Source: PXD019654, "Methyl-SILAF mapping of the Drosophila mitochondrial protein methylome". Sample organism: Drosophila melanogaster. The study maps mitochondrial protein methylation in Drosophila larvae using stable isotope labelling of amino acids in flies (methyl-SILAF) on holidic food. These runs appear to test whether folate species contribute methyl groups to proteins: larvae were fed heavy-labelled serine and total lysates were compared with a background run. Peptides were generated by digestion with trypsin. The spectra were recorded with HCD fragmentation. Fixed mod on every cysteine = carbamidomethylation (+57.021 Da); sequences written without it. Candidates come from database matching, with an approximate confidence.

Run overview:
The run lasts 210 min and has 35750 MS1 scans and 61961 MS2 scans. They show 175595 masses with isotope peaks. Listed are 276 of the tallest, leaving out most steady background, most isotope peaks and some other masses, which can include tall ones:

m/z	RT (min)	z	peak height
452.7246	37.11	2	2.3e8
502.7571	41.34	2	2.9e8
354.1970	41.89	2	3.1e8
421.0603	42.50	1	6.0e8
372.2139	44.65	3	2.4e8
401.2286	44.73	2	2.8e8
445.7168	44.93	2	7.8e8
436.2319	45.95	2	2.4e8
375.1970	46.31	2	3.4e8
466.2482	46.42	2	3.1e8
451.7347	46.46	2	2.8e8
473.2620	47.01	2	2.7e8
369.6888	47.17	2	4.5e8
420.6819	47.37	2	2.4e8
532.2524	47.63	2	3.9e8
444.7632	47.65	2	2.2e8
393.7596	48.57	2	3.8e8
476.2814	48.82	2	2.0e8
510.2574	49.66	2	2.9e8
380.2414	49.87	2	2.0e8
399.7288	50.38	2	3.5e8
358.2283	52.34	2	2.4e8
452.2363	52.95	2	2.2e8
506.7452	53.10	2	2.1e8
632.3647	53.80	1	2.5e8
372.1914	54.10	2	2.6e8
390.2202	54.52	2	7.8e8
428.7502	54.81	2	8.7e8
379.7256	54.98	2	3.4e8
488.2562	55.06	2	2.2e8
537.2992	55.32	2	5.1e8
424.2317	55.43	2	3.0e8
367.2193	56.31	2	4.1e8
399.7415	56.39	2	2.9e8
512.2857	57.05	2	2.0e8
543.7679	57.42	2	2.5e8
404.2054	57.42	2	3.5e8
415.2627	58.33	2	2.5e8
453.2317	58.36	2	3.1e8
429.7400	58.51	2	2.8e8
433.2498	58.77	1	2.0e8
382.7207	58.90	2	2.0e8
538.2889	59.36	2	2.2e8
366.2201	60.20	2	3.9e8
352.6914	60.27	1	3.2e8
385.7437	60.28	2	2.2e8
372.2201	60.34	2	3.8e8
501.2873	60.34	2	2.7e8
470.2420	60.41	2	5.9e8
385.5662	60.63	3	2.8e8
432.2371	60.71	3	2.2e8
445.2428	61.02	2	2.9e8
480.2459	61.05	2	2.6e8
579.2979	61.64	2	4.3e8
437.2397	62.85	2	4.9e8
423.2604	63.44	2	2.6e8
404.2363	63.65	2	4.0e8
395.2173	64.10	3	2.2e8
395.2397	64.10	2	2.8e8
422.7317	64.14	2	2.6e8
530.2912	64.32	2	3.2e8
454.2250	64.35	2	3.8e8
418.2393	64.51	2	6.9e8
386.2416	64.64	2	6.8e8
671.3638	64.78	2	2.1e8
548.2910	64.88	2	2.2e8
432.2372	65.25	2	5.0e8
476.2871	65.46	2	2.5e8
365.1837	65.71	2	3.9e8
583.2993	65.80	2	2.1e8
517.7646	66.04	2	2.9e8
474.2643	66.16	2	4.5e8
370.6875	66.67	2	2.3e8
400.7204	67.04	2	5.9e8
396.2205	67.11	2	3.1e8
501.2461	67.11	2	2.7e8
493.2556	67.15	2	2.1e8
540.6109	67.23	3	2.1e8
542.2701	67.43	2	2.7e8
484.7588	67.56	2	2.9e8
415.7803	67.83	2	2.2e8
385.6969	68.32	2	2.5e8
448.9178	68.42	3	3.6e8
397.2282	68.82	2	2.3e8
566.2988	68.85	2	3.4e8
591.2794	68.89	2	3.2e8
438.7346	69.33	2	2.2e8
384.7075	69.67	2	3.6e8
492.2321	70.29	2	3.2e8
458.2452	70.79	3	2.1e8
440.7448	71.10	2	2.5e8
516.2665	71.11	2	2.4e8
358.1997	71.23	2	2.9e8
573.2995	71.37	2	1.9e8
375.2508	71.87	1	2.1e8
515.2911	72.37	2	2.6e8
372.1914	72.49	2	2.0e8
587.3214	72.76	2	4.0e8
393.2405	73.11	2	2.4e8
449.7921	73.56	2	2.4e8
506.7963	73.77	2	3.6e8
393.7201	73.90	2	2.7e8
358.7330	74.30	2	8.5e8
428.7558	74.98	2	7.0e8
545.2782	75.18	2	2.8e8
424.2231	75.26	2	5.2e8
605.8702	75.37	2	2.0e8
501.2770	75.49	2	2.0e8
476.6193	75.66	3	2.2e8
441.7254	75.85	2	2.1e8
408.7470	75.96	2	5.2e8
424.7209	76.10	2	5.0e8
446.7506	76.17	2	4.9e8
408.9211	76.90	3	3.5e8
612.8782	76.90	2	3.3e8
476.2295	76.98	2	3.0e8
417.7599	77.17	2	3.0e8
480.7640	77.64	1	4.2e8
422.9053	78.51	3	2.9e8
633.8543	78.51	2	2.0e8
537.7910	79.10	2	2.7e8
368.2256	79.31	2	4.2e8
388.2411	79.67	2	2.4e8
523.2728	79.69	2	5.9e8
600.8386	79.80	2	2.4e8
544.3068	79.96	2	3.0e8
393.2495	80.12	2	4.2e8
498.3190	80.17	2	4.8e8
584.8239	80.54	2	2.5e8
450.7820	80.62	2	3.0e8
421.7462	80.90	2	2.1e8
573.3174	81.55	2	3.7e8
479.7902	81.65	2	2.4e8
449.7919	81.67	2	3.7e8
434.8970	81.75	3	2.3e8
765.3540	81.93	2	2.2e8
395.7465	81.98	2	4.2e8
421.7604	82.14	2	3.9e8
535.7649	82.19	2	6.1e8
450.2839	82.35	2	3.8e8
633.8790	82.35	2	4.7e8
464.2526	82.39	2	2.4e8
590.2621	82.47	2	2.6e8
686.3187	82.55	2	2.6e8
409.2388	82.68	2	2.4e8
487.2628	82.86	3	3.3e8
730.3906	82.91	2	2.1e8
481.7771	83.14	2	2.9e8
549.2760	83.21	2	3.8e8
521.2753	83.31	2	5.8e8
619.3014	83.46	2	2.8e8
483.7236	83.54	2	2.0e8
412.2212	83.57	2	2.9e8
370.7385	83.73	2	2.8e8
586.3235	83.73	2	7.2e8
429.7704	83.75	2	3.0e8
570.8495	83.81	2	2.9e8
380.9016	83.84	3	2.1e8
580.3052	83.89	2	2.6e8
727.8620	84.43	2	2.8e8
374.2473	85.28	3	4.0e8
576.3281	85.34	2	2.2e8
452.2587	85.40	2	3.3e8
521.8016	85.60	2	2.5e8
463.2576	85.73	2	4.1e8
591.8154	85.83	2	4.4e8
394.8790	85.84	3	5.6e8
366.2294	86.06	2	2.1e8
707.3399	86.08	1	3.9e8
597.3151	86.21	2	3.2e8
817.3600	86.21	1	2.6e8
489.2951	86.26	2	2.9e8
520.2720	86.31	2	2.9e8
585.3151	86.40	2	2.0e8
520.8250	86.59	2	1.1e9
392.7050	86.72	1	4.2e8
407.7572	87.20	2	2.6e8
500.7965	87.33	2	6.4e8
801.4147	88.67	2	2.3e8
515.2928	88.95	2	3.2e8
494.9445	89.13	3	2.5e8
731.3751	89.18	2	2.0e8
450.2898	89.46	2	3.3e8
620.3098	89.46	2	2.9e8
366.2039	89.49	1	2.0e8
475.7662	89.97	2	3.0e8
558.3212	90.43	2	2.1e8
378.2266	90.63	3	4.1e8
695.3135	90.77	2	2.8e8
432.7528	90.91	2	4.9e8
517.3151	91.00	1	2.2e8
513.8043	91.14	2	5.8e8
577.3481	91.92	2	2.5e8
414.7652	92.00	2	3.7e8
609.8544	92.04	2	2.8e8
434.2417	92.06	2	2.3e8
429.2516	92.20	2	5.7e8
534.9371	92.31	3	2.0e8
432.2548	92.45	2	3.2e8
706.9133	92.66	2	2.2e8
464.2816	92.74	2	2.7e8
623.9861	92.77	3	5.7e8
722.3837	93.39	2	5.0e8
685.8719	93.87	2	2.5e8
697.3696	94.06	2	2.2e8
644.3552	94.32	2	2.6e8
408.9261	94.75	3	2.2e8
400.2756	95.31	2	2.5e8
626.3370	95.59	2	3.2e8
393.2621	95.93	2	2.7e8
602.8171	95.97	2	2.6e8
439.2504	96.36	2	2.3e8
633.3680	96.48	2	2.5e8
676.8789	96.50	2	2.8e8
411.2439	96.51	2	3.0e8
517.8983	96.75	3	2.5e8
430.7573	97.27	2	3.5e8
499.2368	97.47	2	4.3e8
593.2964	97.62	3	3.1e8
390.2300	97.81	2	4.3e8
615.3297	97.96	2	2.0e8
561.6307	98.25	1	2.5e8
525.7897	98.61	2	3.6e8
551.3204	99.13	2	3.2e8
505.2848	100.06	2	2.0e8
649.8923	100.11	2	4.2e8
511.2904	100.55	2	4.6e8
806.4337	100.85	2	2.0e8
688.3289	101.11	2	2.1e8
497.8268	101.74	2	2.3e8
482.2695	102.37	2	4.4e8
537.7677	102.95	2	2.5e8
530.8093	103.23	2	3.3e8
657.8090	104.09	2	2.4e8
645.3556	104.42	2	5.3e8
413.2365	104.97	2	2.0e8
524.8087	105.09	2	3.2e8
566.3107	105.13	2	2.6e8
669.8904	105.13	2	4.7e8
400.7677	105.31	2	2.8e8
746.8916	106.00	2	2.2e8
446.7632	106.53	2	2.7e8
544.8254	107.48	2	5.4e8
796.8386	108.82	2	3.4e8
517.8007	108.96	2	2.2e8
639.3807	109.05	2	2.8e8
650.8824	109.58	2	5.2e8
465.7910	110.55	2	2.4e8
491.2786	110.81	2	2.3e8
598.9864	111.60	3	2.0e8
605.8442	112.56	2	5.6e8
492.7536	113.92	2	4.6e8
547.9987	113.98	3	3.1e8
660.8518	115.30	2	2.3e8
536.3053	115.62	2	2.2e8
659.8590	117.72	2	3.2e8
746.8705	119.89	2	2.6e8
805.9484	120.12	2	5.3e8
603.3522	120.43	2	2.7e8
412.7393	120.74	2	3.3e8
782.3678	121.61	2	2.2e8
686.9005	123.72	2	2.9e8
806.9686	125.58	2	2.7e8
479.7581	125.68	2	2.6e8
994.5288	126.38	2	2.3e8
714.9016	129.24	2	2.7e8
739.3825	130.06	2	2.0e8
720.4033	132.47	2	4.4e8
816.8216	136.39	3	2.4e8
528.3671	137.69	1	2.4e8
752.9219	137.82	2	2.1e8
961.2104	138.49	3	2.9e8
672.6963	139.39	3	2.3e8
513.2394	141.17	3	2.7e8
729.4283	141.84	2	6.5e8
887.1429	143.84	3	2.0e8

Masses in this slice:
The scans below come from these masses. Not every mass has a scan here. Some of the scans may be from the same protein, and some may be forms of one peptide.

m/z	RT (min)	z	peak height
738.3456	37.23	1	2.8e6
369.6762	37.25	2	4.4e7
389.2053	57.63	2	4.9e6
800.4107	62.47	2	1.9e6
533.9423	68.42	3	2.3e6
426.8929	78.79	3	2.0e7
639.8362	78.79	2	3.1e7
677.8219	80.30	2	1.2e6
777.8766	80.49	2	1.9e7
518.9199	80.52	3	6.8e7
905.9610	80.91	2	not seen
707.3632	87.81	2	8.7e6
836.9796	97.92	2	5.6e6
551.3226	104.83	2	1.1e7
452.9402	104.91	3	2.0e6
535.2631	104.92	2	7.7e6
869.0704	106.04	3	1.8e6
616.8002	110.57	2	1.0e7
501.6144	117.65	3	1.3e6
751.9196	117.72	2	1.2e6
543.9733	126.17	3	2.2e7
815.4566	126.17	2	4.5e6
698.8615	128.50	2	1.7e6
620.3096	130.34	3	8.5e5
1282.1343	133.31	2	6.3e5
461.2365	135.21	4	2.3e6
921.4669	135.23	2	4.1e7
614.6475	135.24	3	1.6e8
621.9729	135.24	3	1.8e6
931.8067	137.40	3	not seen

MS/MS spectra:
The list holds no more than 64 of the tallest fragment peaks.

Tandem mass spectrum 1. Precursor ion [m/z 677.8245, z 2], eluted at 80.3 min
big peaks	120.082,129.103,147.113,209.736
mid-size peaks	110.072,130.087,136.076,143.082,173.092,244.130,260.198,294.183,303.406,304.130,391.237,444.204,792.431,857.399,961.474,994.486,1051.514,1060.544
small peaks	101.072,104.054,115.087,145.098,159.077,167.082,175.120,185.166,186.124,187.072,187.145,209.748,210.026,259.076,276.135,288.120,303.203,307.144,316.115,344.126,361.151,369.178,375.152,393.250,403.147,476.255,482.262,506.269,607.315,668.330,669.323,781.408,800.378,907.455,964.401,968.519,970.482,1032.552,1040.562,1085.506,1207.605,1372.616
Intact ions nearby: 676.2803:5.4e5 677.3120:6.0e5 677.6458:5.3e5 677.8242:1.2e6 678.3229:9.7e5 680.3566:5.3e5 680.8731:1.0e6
Suggested sequence: (fo)-QFGSDGKTDMLK
ID confidence: 85%
Other possibilities: none found
Source protein: ATP synthase-coupling factor 6, mitochondrial (ATPsynCF6, Q24407)
Ion assignments: 120.08 [imm F]; 147.11 [y1]; 129.10 [y1-H2O]; 130.09 [y1-NH3]; 1051.51 [y10]; 304.13 [b2]; 792.43 [y7]; 260.20 [y2]; 391.24 [y3]; 994.49 [y9]; 907.46 [y8]; 607.32 [y5]; 104.05 [imm M]; 964.40 [b9]; 344.13 [b3-NH3]; 506.27 [y4]; 276.14 [a2]; 361.15 [b3]; 101.07 [imm Q]

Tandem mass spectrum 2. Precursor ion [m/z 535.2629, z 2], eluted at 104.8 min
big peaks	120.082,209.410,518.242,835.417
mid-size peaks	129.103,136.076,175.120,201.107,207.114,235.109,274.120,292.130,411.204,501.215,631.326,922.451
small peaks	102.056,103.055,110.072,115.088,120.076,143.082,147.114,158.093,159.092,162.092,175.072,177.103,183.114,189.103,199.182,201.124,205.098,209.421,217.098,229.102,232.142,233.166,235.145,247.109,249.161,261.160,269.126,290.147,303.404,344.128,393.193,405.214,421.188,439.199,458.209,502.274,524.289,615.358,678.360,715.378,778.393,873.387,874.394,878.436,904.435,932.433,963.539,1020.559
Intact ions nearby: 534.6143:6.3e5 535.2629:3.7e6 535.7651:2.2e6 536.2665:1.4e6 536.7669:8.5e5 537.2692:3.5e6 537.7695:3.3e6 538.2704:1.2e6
Suggested sequence: FSGFIPMDR
ID confidence: 99%
Other possibilities: none found
Source protein: Large ribosomal subunit protein mL62 (CG6094, C0MKK6)
Ion assignments: 120.08 [imm F]; 518.24 [y4]; 835.42 [y7]; 207.11 [a2]; 175.12 [y1]; 922.45 [y8]; 631.33 [y5]; 292.13 [b3]; 274.12 [b3-H2O]; 411.20 [a4]; 235.11 [b2]; 501.22 [y4-NH3]; 201.11 [internal-PM-CO]; 778.39 [y6]; 217.10 [b2-H2O]; 177.10 [internal-GF-CO]; 229.10 [internal-PM]; 439.20 [b4]; 233.17 [internal-FI-CO]; 421.19 [y3]; 405.21 [internal-SGFI]; 344.13 [internal-PMD]; 904.44 [y8-H2O]; 158.09 [y1-NH3]; 290.15 [y2]; 205.10 [internal-GF]; 261.16 [internal-FI]

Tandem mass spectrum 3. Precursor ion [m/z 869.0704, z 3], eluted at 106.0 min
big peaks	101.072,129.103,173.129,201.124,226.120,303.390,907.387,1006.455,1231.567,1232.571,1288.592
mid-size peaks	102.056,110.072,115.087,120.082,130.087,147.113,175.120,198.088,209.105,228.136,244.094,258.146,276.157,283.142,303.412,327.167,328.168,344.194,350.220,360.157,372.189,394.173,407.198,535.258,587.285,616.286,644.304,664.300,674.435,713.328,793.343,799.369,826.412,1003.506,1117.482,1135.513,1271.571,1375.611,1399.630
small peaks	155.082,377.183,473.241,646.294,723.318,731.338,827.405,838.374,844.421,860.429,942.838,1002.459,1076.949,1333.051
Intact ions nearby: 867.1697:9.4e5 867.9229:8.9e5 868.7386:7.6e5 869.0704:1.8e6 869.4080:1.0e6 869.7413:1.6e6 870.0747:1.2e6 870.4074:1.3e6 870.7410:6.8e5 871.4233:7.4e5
Suggested sequence: no confident match

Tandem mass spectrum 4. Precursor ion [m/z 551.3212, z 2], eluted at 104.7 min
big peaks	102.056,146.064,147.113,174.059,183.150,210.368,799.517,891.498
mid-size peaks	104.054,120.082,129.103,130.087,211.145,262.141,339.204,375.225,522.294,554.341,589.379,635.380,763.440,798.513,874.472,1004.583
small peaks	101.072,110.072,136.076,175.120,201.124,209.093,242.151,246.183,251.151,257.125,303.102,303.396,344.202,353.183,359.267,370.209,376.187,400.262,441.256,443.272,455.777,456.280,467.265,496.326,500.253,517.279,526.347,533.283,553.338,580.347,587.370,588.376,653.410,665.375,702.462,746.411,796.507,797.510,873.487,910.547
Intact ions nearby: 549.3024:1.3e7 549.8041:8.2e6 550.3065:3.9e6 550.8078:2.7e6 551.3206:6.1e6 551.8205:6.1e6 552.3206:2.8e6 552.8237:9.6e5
Suggested sequence: PIQQLFLDK
ID confidence: 99%
Other possibilities: none found
Source protein: ATP synthase-coupling factor 6, mitochondrial (ATPsynCF6, Q24407)
Ion assignments: 183.15 [a2]; 147.11 [y1]; 891.50 [y7]; 211.15 [b2]; 874.47 [y7-NH3]; 129.10 [y1-H2O]; 130.09 [y1-NH3]; 522.29 [y4]; 262.14 [y2]; 1004.58 [y8]; 635.38 [y5]; 120.08 [imm F]; 375.23 [y3]; 763.44 [y6]; 339.20 [b3]; 873.49 [y7-H2O]; 467.27 [b4]; 101.07 [imm Q]; 746.41 [y6-NH3]; 580.35 [b5]; 370.21 [internal-IQQ]; 257.13 [internal-QQ]; 242.15 [internal-IQ]; 517.28 [internal-QQLF]; 376.19 [internal-FLD]

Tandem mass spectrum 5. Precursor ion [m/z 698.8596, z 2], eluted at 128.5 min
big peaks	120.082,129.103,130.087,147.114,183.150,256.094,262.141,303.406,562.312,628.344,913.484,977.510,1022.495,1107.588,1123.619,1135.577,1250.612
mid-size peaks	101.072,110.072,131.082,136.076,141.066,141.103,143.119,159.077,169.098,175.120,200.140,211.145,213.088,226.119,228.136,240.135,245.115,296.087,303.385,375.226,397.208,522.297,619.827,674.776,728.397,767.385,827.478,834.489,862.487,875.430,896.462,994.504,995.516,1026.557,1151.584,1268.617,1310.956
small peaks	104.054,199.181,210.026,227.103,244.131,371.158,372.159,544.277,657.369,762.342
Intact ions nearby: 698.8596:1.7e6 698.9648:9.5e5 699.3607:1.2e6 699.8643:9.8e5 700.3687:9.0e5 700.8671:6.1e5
Suggested sequence: unassigned

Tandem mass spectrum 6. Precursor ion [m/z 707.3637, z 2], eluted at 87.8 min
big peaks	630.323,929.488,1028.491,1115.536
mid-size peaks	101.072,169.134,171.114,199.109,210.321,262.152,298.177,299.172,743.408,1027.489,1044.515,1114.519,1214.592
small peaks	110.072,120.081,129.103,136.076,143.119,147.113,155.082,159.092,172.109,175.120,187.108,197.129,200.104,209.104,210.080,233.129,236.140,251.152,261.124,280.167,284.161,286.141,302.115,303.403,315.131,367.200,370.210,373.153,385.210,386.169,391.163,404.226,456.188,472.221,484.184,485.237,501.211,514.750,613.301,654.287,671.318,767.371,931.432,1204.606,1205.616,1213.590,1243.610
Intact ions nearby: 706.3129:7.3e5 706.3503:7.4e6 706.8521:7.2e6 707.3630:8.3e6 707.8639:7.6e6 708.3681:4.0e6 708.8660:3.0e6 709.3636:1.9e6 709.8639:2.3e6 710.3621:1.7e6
Suggested sequence: VAQADWIPEQTR
ID confidence: 99%
Other possibilities: none found
Source protein: Large ribosomal subunit protein mL62 (CG6094, C0MKK6)
Ion assignments: 630.32 [y5]; 929.49 [y7]; 1044.52 [y8]; 743.41 [y6]; 1027.49 [y8-NH3]; 171.11 [b2]; 101.07 [imm Q]; 299.17 [b3]; 200.10 [internal-AQ]; 613.30 [y5-NH3]; 143.12 [a2]; 373.15 [internal-ADW]; 654.29 [b6-NH3]; 175.12 [y1]; 315.13 [internal-QAD]; 767.37 [b7-NH3]; 159.09 [imm W]; 671.32 [b6]; 404.23 [y3]; 370.21 [b4]; 386.17 [internal-AQAD]; 485.24 [b5]; 302.12 [internal-DW]; 1243.61 [y10]; 501.21 [internal-QADW]; 172.11 [internal-AQ-CO]
Another precursor seems to contribute: TPVSPYLNYDSR (2+, m/z 706.35): 199.11 [b2]; 262.15 [y2]; 298.18 [b3]; 385.21 [b4]; 1114.52 [y9]; 1213.59 [y10]

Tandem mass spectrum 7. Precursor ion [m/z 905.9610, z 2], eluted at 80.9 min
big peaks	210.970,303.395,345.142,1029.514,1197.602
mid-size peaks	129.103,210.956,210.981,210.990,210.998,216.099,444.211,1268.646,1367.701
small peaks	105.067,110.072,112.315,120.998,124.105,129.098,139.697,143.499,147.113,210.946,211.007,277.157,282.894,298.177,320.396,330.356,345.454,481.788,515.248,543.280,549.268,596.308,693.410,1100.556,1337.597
Suggested sequence: SQEVVAPAPPSEETLEK
ID confidence: 99%
Other possibilities: none found
Source protein: Large ribosomal subunit protein mL62 (CG6094, C0MKK6)
Ion assignments: 1197.60 [y11]; 1029.51 [y9]; 345.14 [b3]; 1268.65 [y12]; 216.10 [b2]; 444.21 [b4]; 129.10 [y1-H2O]; 1367.70 [y13]; 1100.56 [y10]; 543.28 [b5]; 147.11 [y1]; 596.31 [b6-H2O]

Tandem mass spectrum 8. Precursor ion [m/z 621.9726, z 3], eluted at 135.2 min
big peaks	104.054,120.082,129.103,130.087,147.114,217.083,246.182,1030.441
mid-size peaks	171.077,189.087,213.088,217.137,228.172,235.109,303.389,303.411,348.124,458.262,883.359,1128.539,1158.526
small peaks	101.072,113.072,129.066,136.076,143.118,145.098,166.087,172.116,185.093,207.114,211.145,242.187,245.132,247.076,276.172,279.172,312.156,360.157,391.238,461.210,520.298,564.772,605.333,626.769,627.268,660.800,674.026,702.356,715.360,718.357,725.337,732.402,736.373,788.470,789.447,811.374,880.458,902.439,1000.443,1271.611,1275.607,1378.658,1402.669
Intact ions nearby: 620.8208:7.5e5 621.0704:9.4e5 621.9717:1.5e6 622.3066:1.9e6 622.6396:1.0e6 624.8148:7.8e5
Suggested sequence: TDMLKFPEFQFPDVK + a sodium ion in place of a proton (+21.982 Da) (site open)
ID confidence: 90%
Other possibilities: none found
Source protein: ATP synthase-coupling factor 6, mitochondrial (ATPsynCF6, Q24407)
Ion assignments: 129.10 [y1-H2O]; 246.18 [y2]; 120.08 [imm F]; 147.11 [y1]; 217.08 [b2]; 130.09 [y1-NH3]; 104.05 [imm M]; 348.12 [b3]; 1128.54 [y9]; 189.09 [a2]; 213.09 [internal-PD]; 228.17 [y2-H2O]; 217.14 [internal-ML-CO]; 458.26 [y4]; 736.37 [b6]; 242.19 [internal-LK]; 1275.61 [y10]; 605.33 [y5]; 520.30 [internal-MLKF]; 185.09 [internal-PD-CO]; 312.16 [internal-PDV]; 880.46 [y7]; 564.77 [y9++]; 247.08 [internal-DM]; 276.17 [internal-KF]; 245.13 [internal-ML]; 360.16 [internal-FPD]; 702.36 [y11++]; 101.07 [imm Q]; 718.36 [b6-H2O]; 461.21 [b4]

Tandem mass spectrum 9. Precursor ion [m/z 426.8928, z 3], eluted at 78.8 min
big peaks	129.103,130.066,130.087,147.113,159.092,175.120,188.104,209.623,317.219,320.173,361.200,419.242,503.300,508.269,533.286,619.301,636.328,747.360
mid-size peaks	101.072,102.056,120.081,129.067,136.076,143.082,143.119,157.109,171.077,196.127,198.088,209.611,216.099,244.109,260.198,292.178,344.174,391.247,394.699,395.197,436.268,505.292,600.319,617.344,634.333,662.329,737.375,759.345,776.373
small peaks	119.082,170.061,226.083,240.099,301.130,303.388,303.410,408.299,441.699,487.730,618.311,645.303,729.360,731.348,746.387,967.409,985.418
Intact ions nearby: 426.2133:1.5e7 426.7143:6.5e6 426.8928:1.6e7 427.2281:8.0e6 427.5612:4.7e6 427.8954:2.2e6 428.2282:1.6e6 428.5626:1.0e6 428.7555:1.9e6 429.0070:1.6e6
Suggested sequence: RYVNENWGIK
ID confidence: 99%
Other possibilities: none found
Source protein: NADH dehydrogenase [ubiquinone] iron-sulfur protein 6, mitochondrial (ND-13A, Q9VMU0)
Ion assignments: 320.17 [b2]; 159.09 [imm W]; 147.11 [y1]; 419.24 [b3]; 533.29 [b4]; 130.09 [y1-NH3]; 317.22 [y3]; 129.10 [y1-H2O]; 503.30 [y4]; 391.25 [a3]; 292.18 [a2]; 662.33 [b5]; 102.06 [imm E]; 617.34 [y5]; 776.37 [b6]; 759.35 [b6-NH3]; 260.20 [y2]; 634.33 [a5]; 244.11 [internal-WG]; 136.08 [imm Y]; 505.29 [a4]; 600.32 [y5-NH3]; 746.39 [y6]; 645.30 [b5-NH3]; 301.13 [internal-NW]; 729.36 [y6-NH3]

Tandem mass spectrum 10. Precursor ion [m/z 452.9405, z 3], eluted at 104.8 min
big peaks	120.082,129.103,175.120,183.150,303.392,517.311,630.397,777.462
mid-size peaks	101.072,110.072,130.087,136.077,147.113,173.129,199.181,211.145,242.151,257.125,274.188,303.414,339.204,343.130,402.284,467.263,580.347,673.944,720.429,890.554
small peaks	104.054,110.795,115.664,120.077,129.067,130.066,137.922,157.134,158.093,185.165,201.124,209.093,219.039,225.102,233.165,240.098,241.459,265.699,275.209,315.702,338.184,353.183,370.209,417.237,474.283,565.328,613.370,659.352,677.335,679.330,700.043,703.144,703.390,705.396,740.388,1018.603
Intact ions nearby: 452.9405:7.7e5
Relative to scan 4, this peptide measures about 255.17 Da heavier. The peaks in common include scan 4's b2, b3, b4 and b5. Moved by the same mass: scan 4's y1 to 402.28 (y3 here), y2 to 517.31 (y4 here), y3 to 630.40 (y5 here), y4 to 777.46 (y6 here), y5 to 890.55 (y7 here).
Suggested sequence: PIQQLFLDKVR
ID confidence: 99%
Other possibilities: none found
Source protein: ATP synthase-coupling factor 6, mitochondrial (ATPsynCF6, Q24407)
Ion assignments: 120.08 [imm F]; 175.12 [y1]; 630.40 [y5]; 183.15 [a2]; 517.31 [y4]; 777.46 [y6]; 467.26 [b4]; 402.28 [y3]; 890.55 [y7]; 580.35 [b5]; 339.20 [b3]; 101.07 [imm Q]; 211.15 [b2]; 242.15 [internal-IQ]; 274.19 [y2]; 257.13 [internal-QQ]; 565.33 [y9-NH3++]; 158.09 [y1-NH3]; 315.70 [y5++]; 1018.60 [y8]; 613.37 [y5-NH3]; 370.21 [internal-IQQ]

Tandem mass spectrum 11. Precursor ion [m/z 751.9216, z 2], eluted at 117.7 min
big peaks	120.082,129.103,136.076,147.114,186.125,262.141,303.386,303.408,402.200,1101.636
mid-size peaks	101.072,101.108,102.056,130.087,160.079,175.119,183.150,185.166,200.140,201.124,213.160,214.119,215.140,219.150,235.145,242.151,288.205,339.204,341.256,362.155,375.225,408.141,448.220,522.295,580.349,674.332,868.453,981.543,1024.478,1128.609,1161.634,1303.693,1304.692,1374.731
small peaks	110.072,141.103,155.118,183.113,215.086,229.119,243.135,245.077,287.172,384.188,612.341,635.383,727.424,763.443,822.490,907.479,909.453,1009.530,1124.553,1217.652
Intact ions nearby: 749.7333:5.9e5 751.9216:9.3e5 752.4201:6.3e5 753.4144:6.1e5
Against scan 4, the neutral mass is about 401.20 Da heavier. Recurring here: scan 4's y1, y2, y3, y4, y5 and y6. Shifted by that mass: scan 4's b2 to 612.34 (b6 here), b4 to 868.45 (b8 here), b5 to 981.54 (b9 here).
Suggested sequence: KASDPIQQLFLDK
ID confidence: 99%
Other possibilities: none found
Source protein: ATP synthase-coupling factor 6, mitochondrial (ATPsynCF6, Q24407)
Ion assignments: 129.10 [y1-H2O]; 1101.64 [y9]; 120.08 [imm F]; 402.20 [b4]; 147.11 [y1]; 262.14 [y2]; 375.23 [y3]; 130.09 [y1-NH3]; 1374.73 [y12]; 200.14 [b2]; 1304.69 [y11 13C]; 1303.69 [y11]; 522.30 [y4]; 1128.61 [b10]; 868.45 [b8]; 101.11 [a1]; 339.20 [internal-PIQ]; 101.07 [imm Q]; 981.54 [b9]; 580.35 [internal-PIQQL]; 763.44 [y6]; 384.19 [b4-H2O]; 183.11 [b2-NH3]; 287.17 [b3]; 612.34 [b6]; 635.38 [y5]

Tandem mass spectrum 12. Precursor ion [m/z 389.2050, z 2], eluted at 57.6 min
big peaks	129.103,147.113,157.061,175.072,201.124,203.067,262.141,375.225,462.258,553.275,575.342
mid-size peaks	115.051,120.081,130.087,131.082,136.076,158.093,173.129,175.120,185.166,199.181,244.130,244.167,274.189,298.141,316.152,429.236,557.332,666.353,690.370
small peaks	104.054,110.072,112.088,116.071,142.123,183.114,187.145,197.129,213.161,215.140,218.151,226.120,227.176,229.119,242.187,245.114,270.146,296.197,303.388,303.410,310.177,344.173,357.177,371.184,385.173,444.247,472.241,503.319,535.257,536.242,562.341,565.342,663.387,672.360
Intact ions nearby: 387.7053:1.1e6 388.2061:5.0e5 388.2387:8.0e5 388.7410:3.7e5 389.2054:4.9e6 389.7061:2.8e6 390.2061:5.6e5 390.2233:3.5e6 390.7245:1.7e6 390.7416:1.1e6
Suggested sequence: SDLSLDK
ID confidence: 99%
Other possibilities: none found
Source protein: Large ribosomal subunit protein mL62 (CG6094, C0MKK6)
Ion assignments: 462.26 [y4]; 575.34 [y5]; 262.14 [y2]; 175.07 [a2]; 203.07 [b2]; 147.11 [y1]; 129.10 [y1-H2O]; 201.12 [internal-LS]; 375.23 [y3]; 690.37 [y6]; 130.09 [y1-NH3]; 316.15 [b3]; 173.13 [internal-LS-CO]; 557.33 [y5-H2O]; 298.14 [b3-H2O]; 429.24 [internal-DLSL]; 244.13 [y2-H2O]; 672.36 [y6-H2O]; 229.12 [internal-DL]; 385.17 [b4-H2O]; 245.11 [y2-NH3]; 444.25 [y4-H2O]; 183.11 [internal-LS-H2O]

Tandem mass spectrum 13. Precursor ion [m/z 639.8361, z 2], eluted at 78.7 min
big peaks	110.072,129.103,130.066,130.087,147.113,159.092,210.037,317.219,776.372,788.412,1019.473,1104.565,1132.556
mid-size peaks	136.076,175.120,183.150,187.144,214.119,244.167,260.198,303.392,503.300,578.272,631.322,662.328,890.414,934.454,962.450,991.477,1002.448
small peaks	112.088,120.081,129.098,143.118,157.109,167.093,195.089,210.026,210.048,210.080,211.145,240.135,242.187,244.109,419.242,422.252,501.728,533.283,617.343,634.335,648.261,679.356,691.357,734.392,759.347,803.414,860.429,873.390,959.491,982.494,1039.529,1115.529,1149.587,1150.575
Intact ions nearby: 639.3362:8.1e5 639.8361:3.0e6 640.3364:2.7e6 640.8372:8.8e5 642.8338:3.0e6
The same neutral mass as scan 9, at another charge and at about the same time. Recurring here: scan 9's b4, b5, b6, y1, y2, y3, y4 and y5.
Suggested sequence: RYVNENWGIK
ID confidence: 99%
Other possibilities: none found
Source protein: NADH dehydrogenase [ubiquinone] iron-sulfur protein 6, mitochondrial (ND-13A, Q9VMU0)
Ion assignments: 147.11 [y1]; 1019.47 [b8]; 129.10 [y1-H2O]; 776.37 [b6]; 1104.57 [a9]; 130.09 [y1-NH3]; 1132.56 [b9]; 159.09 [imm W]; 317.22 [y3]; 260.20 [y2]; 934.45 [a7]; 662.33 [b5]; 631.32 [p-NH3++]; 1002.45 [b8-NH3]; 962.45 [b7]; 136.08 [imm Y]; 503.30 [y4]; 214.12 [internal-VN]; 991.48 [a8]; 617.34 [y5]; 634.34 [a5]; 244.11 [internal-WG]; 759.35 [b6-NH3]; 419.24 [b3]; 501.73 [b8-NH3++]; 860.43 [y7]; 112.09 [imm R-NH3]; 533.28 [b4]; 242.19 [y2-H2O]; 1115.53 [b9-NH3]; 959.49 [y8]

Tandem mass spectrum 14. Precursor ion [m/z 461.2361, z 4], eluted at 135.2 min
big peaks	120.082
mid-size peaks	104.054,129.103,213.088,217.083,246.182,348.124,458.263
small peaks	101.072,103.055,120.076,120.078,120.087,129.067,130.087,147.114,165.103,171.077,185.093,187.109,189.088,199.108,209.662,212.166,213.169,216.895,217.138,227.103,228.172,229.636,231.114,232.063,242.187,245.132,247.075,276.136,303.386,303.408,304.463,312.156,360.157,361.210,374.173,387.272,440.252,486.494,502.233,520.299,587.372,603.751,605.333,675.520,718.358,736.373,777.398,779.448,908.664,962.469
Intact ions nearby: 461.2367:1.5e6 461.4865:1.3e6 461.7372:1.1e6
Against scan 8, the neutral mass is about 21.98 Da lighter. Recurring here: scan 8's b2, b3, b6, y1, y2, y4 and y5.
Suggested sequence: TDMLKFPEFQFPDVK
ID confidence: 99%
Other possibilities: none found
Source protein: ATP synthase-coupling factor 6, mitochondrial (ATPsynCF6, Q24407)
Ion assignments: 120.08 [imm F]; 458.26 [y4]; 246.18 [y2]; 217.08 [b2]; 213.09 [internal-PD]; 129.10 [y1-H2O]; 104.05 [imm M]; 348.12 [b3]; 101.07 [imm Q]; 147.11 [y1]; 736.37 [b6]; 605.33 [y5]; 189.09 [a2]; 312.16 [internal-PDV]; 962.47 [b8]; 361.21 [y3]; 227.10 [internal-PE]; 130.09 [y1-NH3]; 217.14 [internal-ML-CO]; 374.17 [internal-FPE]; 502.23 [internal-PEFQ]; 228.17 [y2-H2O]; 199.11 [internal-PE-CO]; 229.64 [y4++]; 185.09 [internal-PD-CO]; 520.30 [internal-MLKF]; 245.13 [internal-ML]; 440.25 [y4-H2O]; 242.19 [internal-LK]; 276.14 [internal-FQ]; 718.36 [b6-H2O]; 360.16 [internal-FPD]; 247.08 [internal-DM]

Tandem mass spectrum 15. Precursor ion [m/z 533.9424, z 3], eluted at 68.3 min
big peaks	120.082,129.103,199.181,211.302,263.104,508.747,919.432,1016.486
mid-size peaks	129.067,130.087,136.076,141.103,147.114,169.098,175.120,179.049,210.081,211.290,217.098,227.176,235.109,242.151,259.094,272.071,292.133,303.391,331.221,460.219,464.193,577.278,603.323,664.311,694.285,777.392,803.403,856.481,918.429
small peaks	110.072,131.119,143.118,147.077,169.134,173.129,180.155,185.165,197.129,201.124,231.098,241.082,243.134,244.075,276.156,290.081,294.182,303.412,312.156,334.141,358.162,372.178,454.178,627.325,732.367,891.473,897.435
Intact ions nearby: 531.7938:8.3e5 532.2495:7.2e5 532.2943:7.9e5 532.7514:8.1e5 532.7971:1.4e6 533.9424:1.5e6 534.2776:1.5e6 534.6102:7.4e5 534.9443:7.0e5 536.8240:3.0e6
Suggested sequence: LIEEVPPKECTER
ID confidence: 90%
Other possibilities: none found
Source protein: NADH dehydrogenase [ubiquinone] iron-sulfur protein 6, mitochondrial (ND-13A, Q9VMU0)
Ion assignments: 199.18 [a2]; 508.75 [y8++]; 919.43 [y7]; 1016.49 [y8]; 175.12 [y1]; 227.18 [b2]; 694.29 [y5]; 460.22 [y7++]; 358.16 [internal-EEV]; 372.18 [internal-IEE]; 294.18 [internal-VPP]
Another precursor seems to contribute: ECLSICER (2+, m/z 533.74): 290.08 [b2]; 464.19 [y3]; 577.28 [y4]; 664.31 [y5]; 777.39 [y6]

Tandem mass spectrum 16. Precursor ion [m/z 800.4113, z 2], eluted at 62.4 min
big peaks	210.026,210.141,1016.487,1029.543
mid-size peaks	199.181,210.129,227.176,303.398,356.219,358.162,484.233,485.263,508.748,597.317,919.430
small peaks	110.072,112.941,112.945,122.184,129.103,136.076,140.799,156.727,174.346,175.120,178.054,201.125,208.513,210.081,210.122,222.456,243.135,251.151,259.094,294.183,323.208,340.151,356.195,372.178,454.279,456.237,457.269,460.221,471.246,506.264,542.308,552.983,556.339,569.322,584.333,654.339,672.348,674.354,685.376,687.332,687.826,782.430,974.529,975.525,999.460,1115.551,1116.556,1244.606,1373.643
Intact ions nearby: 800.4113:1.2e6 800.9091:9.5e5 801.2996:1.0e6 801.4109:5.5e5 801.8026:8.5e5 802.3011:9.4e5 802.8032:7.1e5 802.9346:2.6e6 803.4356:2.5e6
The same neutral mass as scan 15, at another charge, but 6 min earlier. Recurring here: that scan's b2, y1, y7, y7++, y8 and y8++.
Suggested sequence: LIEEVPPKECTER
ID confidence: 99%
Other possibilities: none found
Source protein: NADH dehydrogenase [ubiquinone] iron-sulfur protein 6, mitochondrial (ND-13A, Q9VMU0)
Ion assignments: 1016.49 [y8]; 199.18 [a2]; 485.26 [b4]; 227.18 [b2]; 919.43 [y7]; 508.75 [y8++]; 356.22 [b3]; 358.16 [internal-EEV]; 471.25 [internal-IEEV]; 372.18 [internal-IEE]; 1373.64 [y11]; 340.15 [internal-EEV-H2O]; 556.34 [a5]; 175.12 [y1]; 1244.61 [y10]; 457.27 [a4]; 460.22 [y7++]; 584.33 [b5]; 1115.55 [y9]; 999.46 [y8-NH3]; 687.33 [y11++]; 294.18 [internal-VPP]; 323.21 [internal-PPK]

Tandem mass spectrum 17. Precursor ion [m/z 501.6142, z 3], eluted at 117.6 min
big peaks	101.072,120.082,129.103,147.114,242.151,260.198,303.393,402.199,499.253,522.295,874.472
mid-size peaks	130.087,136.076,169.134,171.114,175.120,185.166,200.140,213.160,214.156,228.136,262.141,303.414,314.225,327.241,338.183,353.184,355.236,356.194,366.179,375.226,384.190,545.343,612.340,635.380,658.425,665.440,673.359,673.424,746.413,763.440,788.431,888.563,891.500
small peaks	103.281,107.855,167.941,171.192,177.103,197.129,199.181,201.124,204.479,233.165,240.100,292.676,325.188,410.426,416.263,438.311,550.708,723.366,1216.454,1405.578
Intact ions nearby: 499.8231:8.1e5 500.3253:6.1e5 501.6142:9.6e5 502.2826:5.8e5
The same neutral mass as scan 11, at another charge and at about the same time. Shared peaks include that scan's b4, b6, y1, y2, y3, y4, y5 and y6.
Suggested sequence: KASDPIQQLFLDK
ID confidence: 99%
Other possibilities: none found
Source protein: ATP synthase-coupling factor 6, mitochondrial (ATPsynCF6, Q24407)
Ion assignments: 120.08 [imm F]; 147.11 [y1]; 129.10 [y1-H2O]; 402.20 [b4]; 499.25 [b5]; 101.07 [imm Q]; 522.30 [y4]; 874.47 [y7-NH3]; 612.34 [b6]; 262.14 [y2]; 635.38 [y5]; 891.50 [y7]; 384.19 [b4-H2O]; 746.41 [y6-NH3]; 763.44 [y6]; 130.09 [y1-NH3]; 375.23 [y3]; 200.14 [b2]; 723.37 [b7-NH3]

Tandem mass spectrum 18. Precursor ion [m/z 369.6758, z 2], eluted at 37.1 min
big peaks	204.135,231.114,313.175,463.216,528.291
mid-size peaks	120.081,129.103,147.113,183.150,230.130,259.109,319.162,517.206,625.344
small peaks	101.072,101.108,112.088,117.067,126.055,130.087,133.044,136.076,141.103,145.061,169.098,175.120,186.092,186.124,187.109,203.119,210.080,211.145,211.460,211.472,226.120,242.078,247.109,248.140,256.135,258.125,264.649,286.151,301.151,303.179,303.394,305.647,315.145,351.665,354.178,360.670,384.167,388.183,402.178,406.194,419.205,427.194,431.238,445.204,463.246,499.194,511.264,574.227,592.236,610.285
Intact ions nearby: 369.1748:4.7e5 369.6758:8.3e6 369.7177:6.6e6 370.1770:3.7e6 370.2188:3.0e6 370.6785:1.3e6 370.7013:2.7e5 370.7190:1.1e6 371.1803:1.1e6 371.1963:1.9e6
Suggested sequence: QFGSDGK
ID confidence: 99%
Other possibilities: none found
Source protein: ATP synthase-coupling factor 6, mitochondrial (ATPsynCF6, Q24407)
Ion assignments: 204.14 [y2]; 463.22 [y5]; 129.10 [y1-H2O]; 120.08 [imm F]; 517.21 [b5-H2O]; 259.11 [b2-NH3]; 147.11 [y1]; 319.16 [y3]; 360.67 [p-H2O++]; 130.09 [y1-NH3]; 186.12 [y2-H2O]; 445.20 [y5-H2O]; 258.13 [b2-H2O]; 406.19 [y4]; 248.14 [a2]; 610.29 [y6]; 402.18 [b4-H2O]; 187.11 [y2-NH3]; 574.23 [b6-H2O]; 101.07 [a1]; 592.24 [b6]; 315.15 [b3-H2O]; 101.11 [imm K]; 305.65 [y6++]; 301.15 [y3-H2O]; 388.18 [y4-H2O]

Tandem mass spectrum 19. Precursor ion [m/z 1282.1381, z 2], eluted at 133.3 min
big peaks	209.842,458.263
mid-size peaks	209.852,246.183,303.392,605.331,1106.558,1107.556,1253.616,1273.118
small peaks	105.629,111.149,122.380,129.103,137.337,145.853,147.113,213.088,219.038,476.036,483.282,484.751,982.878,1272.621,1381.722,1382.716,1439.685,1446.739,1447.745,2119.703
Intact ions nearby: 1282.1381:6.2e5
Suggested sequence: QFGSDGKTDMLKFPEFQFPDVK selected as M+2
ID confidence: 90%
Other possibilities: none found
Source protein: ATP synthase-coupling factor 6, mitochondrial (ATPsynCF6, Q24407)
Ion assignments: 458.26 [y4]; 1107.56 [y9 13C]; 1273.12 [p-NH3++ 13C]; 1106.56 [y9]; 605.33 [y5]; 1253.62 [y10]; 246.18 [y2]; 129.10 [y1-H2O]; 1272.62 [p-NH3++]; 1382.72 [y11 13C]; 147.11 [y1]; 1381.72 [y11]

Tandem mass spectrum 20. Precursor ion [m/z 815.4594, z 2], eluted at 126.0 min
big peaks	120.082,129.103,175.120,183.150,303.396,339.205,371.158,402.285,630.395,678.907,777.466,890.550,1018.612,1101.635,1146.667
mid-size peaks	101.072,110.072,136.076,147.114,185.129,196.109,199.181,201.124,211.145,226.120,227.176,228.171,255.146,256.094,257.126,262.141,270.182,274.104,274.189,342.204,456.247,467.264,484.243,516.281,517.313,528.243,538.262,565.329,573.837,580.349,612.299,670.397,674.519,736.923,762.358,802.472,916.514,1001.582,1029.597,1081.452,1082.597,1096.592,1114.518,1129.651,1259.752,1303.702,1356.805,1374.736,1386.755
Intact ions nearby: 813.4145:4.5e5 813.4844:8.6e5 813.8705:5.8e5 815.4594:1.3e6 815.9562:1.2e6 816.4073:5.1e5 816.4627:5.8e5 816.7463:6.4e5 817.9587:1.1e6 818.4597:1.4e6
Against scan 10, this peptide measures about 273.10 Da heavier. Shared peaks include that scan's y1, y2, y3, y4, y5, y6, y7 and y8. Shifted by that mass: that scan's b2 to 484.24 (b5 here), b3 to 612.30 (b6 here).
Suggested sequence: ASDPIQQLFLDKVR
ID confidence: 99%
Other possibilities: none found
Source protein: ATP synthase-coupling factor 6, mitochondrial (ATPsynCF6, Q24407)
Ion assignments: 777.47 [y6]; 678.91 [y11++]; 1018.61 [y8]; 890.55 [y7]; 1146.67 [y9]; 183.15 [internal-PI-CO]; 120.08 [imm F]; 339.21 [internal-PIQ]; 402.29 [y3]; 175.12 [y1]; 630.40 [y5]; 371.16 [b4]; 211.15 [internal-PI]; 1129.65 [y9-NH3]; 456.25 [a5]; 517.31 [y4]; 484.24 [b5]; 1356.81 [y11]; 1259.75 [y10]; 670.40 [y11-NH3++]; 256.09 [b3-H2O]; 101.07 [imm Q]; 612.30 [b6]; 1001.58 [y8-NH3]; 467.26 [internal-PIQQ]; 565.33 [y9-NH3++]; 257.13 [internal-QQ]; 573.84 [y9++]; 274.10 [b3]; 580.35 [internal-PIQQL]; 274.19 [y2]; 228.17 [internal-KV]

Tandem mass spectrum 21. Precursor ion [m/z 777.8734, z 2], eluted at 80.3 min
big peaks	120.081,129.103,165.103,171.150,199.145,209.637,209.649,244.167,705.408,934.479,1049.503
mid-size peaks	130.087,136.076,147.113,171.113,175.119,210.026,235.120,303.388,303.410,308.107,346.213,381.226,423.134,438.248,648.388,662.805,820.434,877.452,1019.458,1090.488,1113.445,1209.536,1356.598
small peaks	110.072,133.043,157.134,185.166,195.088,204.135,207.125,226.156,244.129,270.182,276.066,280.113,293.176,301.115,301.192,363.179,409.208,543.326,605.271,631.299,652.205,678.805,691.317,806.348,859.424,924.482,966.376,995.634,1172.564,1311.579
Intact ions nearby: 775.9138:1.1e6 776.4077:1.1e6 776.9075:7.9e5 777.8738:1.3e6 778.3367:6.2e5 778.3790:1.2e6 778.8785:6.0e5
Suggested sequence: VVFCDGGDGPLGHPK
ID confidence: 99%
Other possibilities: none found
Source protein: NADH dehydrogenase [ubiquinone] iron-sulfur protein 6, mitochondrial (ND-13A, Q9VMU0)
Ion assignments: 199.15 [b2]; 120.08 [imm F]; 171.15 [a2]; 1049.50 [y11]; 244.17 [y2]; 705.41 [y7]; 934.48 [y10]; 129.10 [y1-H2O]; 1356.60 [y13]; 1209.54 [y12]; 438.25 [y4]; 147.11 [y1]; 235.12 [internal-HP]; 308.11 [internal-FC]; 423.13 [internal-FCD]; 171.11 [internal-LG]; 130.09 [y1-NH3]; 381.23 [y3]; 820.43 [y8]; 346.21 [b3]; 648.39 [y6]; 877.45 [y9]; 226.16 [y2-H2O]; 678.81 [y13++]; 110.07 [imm H]; 133.04 [imm C(cam)]; 605.27 [y12++]; 280.11 [internal-FC-CO]; 276.07 [internal-CD]; 207.13 [internal-HP-CO]; 1311.58 [b13]; 195.09 [internal-GH]

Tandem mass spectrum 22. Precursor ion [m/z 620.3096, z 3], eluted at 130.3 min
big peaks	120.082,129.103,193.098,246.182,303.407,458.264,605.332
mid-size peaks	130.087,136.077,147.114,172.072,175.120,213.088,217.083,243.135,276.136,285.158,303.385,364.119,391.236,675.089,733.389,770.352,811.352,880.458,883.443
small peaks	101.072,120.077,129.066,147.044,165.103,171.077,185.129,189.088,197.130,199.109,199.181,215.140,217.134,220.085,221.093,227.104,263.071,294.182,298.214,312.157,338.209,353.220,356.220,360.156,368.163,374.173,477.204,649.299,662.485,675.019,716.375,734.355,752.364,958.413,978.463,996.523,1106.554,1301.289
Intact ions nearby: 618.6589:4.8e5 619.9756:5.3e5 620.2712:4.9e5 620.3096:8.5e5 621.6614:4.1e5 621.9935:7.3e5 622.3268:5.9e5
Suggested sequence: TDM(ox)LKFPEFQFPDVK selected as M+1
ID confidence: 99%
Other possibilities: none found
Source protein: ATP synthase-coupling factor 6, mitochondrial (ATPsynCF6, Q24407)
Ion assignments: 120.08 [imm F]; 129.10 [y1-H2O]; 246.18 [y2]; 605.33 [y5]; 458.26 [y4]; 147.11 [y1]; 880.46 [y7]; 364.12 [b3]; 130.09 [y1-NH3]; 213.09 [internal-PD]; 733.39 [y6]; 217.08 [b2]; 276.14 [internal-FQ]; 752.36 [b6]; 1106.55 [y9]; 227.10 [internal-PE]; 360.16 [internal-FPD]; 978.46 [b8]; 101.07 [imm Q]; 477.20 [b4]; 374.17 [internal-FPE]; 189.09 [a2]; 312.16 [internal-PDV]; 649.30 [internal-PEFQF]; 734.36 [b6-H2O]; 263.07 [internal-DM(ox)]; 199.11 [internal-PE-CO]

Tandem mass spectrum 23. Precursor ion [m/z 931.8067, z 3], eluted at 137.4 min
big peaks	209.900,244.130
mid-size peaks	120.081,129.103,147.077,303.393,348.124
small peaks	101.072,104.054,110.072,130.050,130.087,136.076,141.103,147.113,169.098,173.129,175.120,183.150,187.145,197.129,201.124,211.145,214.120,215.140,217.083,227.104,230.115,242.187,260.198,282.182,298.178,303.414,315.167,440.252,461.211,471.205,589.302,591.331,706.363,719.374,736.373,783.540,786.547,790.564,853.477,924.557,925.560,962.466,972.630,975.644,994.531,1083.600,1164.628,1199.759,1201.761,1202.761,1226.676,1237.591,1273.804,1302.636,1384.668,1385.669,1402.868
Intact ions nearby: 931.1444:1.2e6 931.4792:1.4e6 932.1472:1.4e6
Suggested sequence: TDMLKFPEFQFPDVKVDPITQ(deam)APQ selected as M+1
ID confidence: 50%
Other possibilities: TDMLKFPEFQFPDVKVDPITQAPQ selected as M+2 - 35%
The 1 Da shift has two readings: isotope or deamidation.
Source protein: ATP synthase-coupling factor 6, mitochondrial (ATPsynCF6, Q24407)
Ion assignments, assuming the first: 244.13 [y2]; 147.08 [y1]; 120.08 [imm F]; 348.12 [b3]; 736.37 [b6]; 315.17 [y3]; 130.05 [y1-NH3]; 227.10 [y2-NH3]; 215.14 [internal-IT]; 104.05 [imm M]; 211.15 [internal-PI]; 101.07 [imm Q]; 187.15 [internal-IT-CO]; 461.21 [b4]; 217.08 [b2]; 1237.59 [b10]; 962.47 [b8]; 197.13 [internal-IT-H2O]; 169.10 [internal-AP]; 1385.67 [b11 13C]; 440.25 [internal-PDVK]; 1384.67 [b11]; 141.10 [internal-AP-CO]; 242.19 [internal-LK]; 589.30 [b5]; 183.15 [internal-PI-CO]

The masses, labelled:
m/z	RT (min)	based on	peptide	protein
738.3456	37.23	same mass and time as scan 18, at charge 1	QFGSDGK	ATPsynCF6
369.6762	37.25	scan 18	QFGSDGK	ATPsynCF6
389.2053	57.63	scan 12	SDLSLDK	Large ribosomal subunit protein mL62 (C0MKK6)
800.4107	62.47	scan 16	LIEEVPPKECTER	ND-13A
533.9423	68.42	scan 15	LIEEVPPKECTER	ND-13A
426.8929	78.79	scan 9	RYVNENWGIK	ND-13A
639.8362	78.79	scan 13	RYVNENWGIK	ND-13A
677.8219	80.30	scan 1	(fo)-QFGSDGKTDMLK	ATPsynCF6
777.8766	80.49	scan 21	VVFCDGGDGPLGHPK	ND-13A
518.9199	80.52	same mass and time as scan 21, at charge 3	VVFCDGGDGPLGHPK	ND-13A
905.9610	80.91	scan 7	SQEVVAPAPPSEETLEK	Large ribosomal subunit protein mL62 (C0MKK6)
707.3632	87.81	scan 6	VAQADWIPEQTR	Large ribosomal subunit protein mL62 (C0MKK6)
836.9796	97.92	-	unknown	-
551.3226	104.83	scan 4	PIQQLFLDK	ATPsynCF6
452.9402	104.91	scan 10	PIQQLFLDKVR	ATPsynCF6
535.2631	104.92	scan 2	FSGFIPMDR	Large ribosomal subunit protein mL62 (C0MKK6)
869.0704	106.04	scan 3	unknown	-
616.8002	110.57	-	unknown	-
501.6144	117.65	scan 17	KASDPIQQLFLDK	ATPsynCF6
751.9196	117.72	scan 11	KASDPIQQLFLDK	ATPsynCF6
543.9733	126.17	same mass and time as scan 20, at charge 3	ASDPIQQLFLDKVR	ATPsynCF6
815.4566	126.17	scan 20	ASDPIQQLFLDKVR	ATPsynCF6
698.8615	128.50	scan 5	unknown	-
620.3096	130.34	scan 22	TDM(ox)LKFPEFQFPDVK selected as M+1	ATPsynCF6
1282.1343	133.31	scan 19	QFGSDGKTDMLKFPEFQFPDVK selected as M+2	ATPsynCF6
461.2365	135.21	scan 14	TDMLKFPEFQFPDVK	ATPsynCF6
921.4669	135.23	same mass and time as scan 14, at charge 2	TDMLKFPEFQFPDVK	ATPsynCF6
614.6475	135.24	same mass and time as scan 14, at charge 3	TDMLKFPEFQFPDVK	ATPsynCF6
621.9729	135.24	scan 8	TDMLKFPEFQFPDVK, carrying a sodium ion in place of a proton (+21.982 Da) at an undetermined site	ATPsynCF6
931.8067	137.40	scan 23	TDMLKFPEFQFPDVKVDPITQ(deam)APQ selected as M+1 (uncertain)	ATPsynCF6

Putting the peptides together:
- Scans 1, 4, 8, 10, 11, 14, 17, 18, 19, 20, 22 and 23: 9 peptides of ATP synthase-coupling factor 6, mitochondrial (ATPsynCF6, Q24407). These scans cover residues 30-44 and 76-106 of its 106 residues.
- Scans 2, 6, 7 and 12: 4 peptides of Large ribosomal subunit protein mL62 (CG6094, C0MKK6). These scans cover residues 33-39, 61-69, 98-109 and 153-169 of its 203 residues.
- Scans 9, 13, 15, 16 and 21: 3 peptides of NADH dehydrogenase [ubiquinone] iron-sulfur protein 6, mitochondrial (ND-13A, Q9VMU0). These scans cover residues 61-98 of its 126 residues.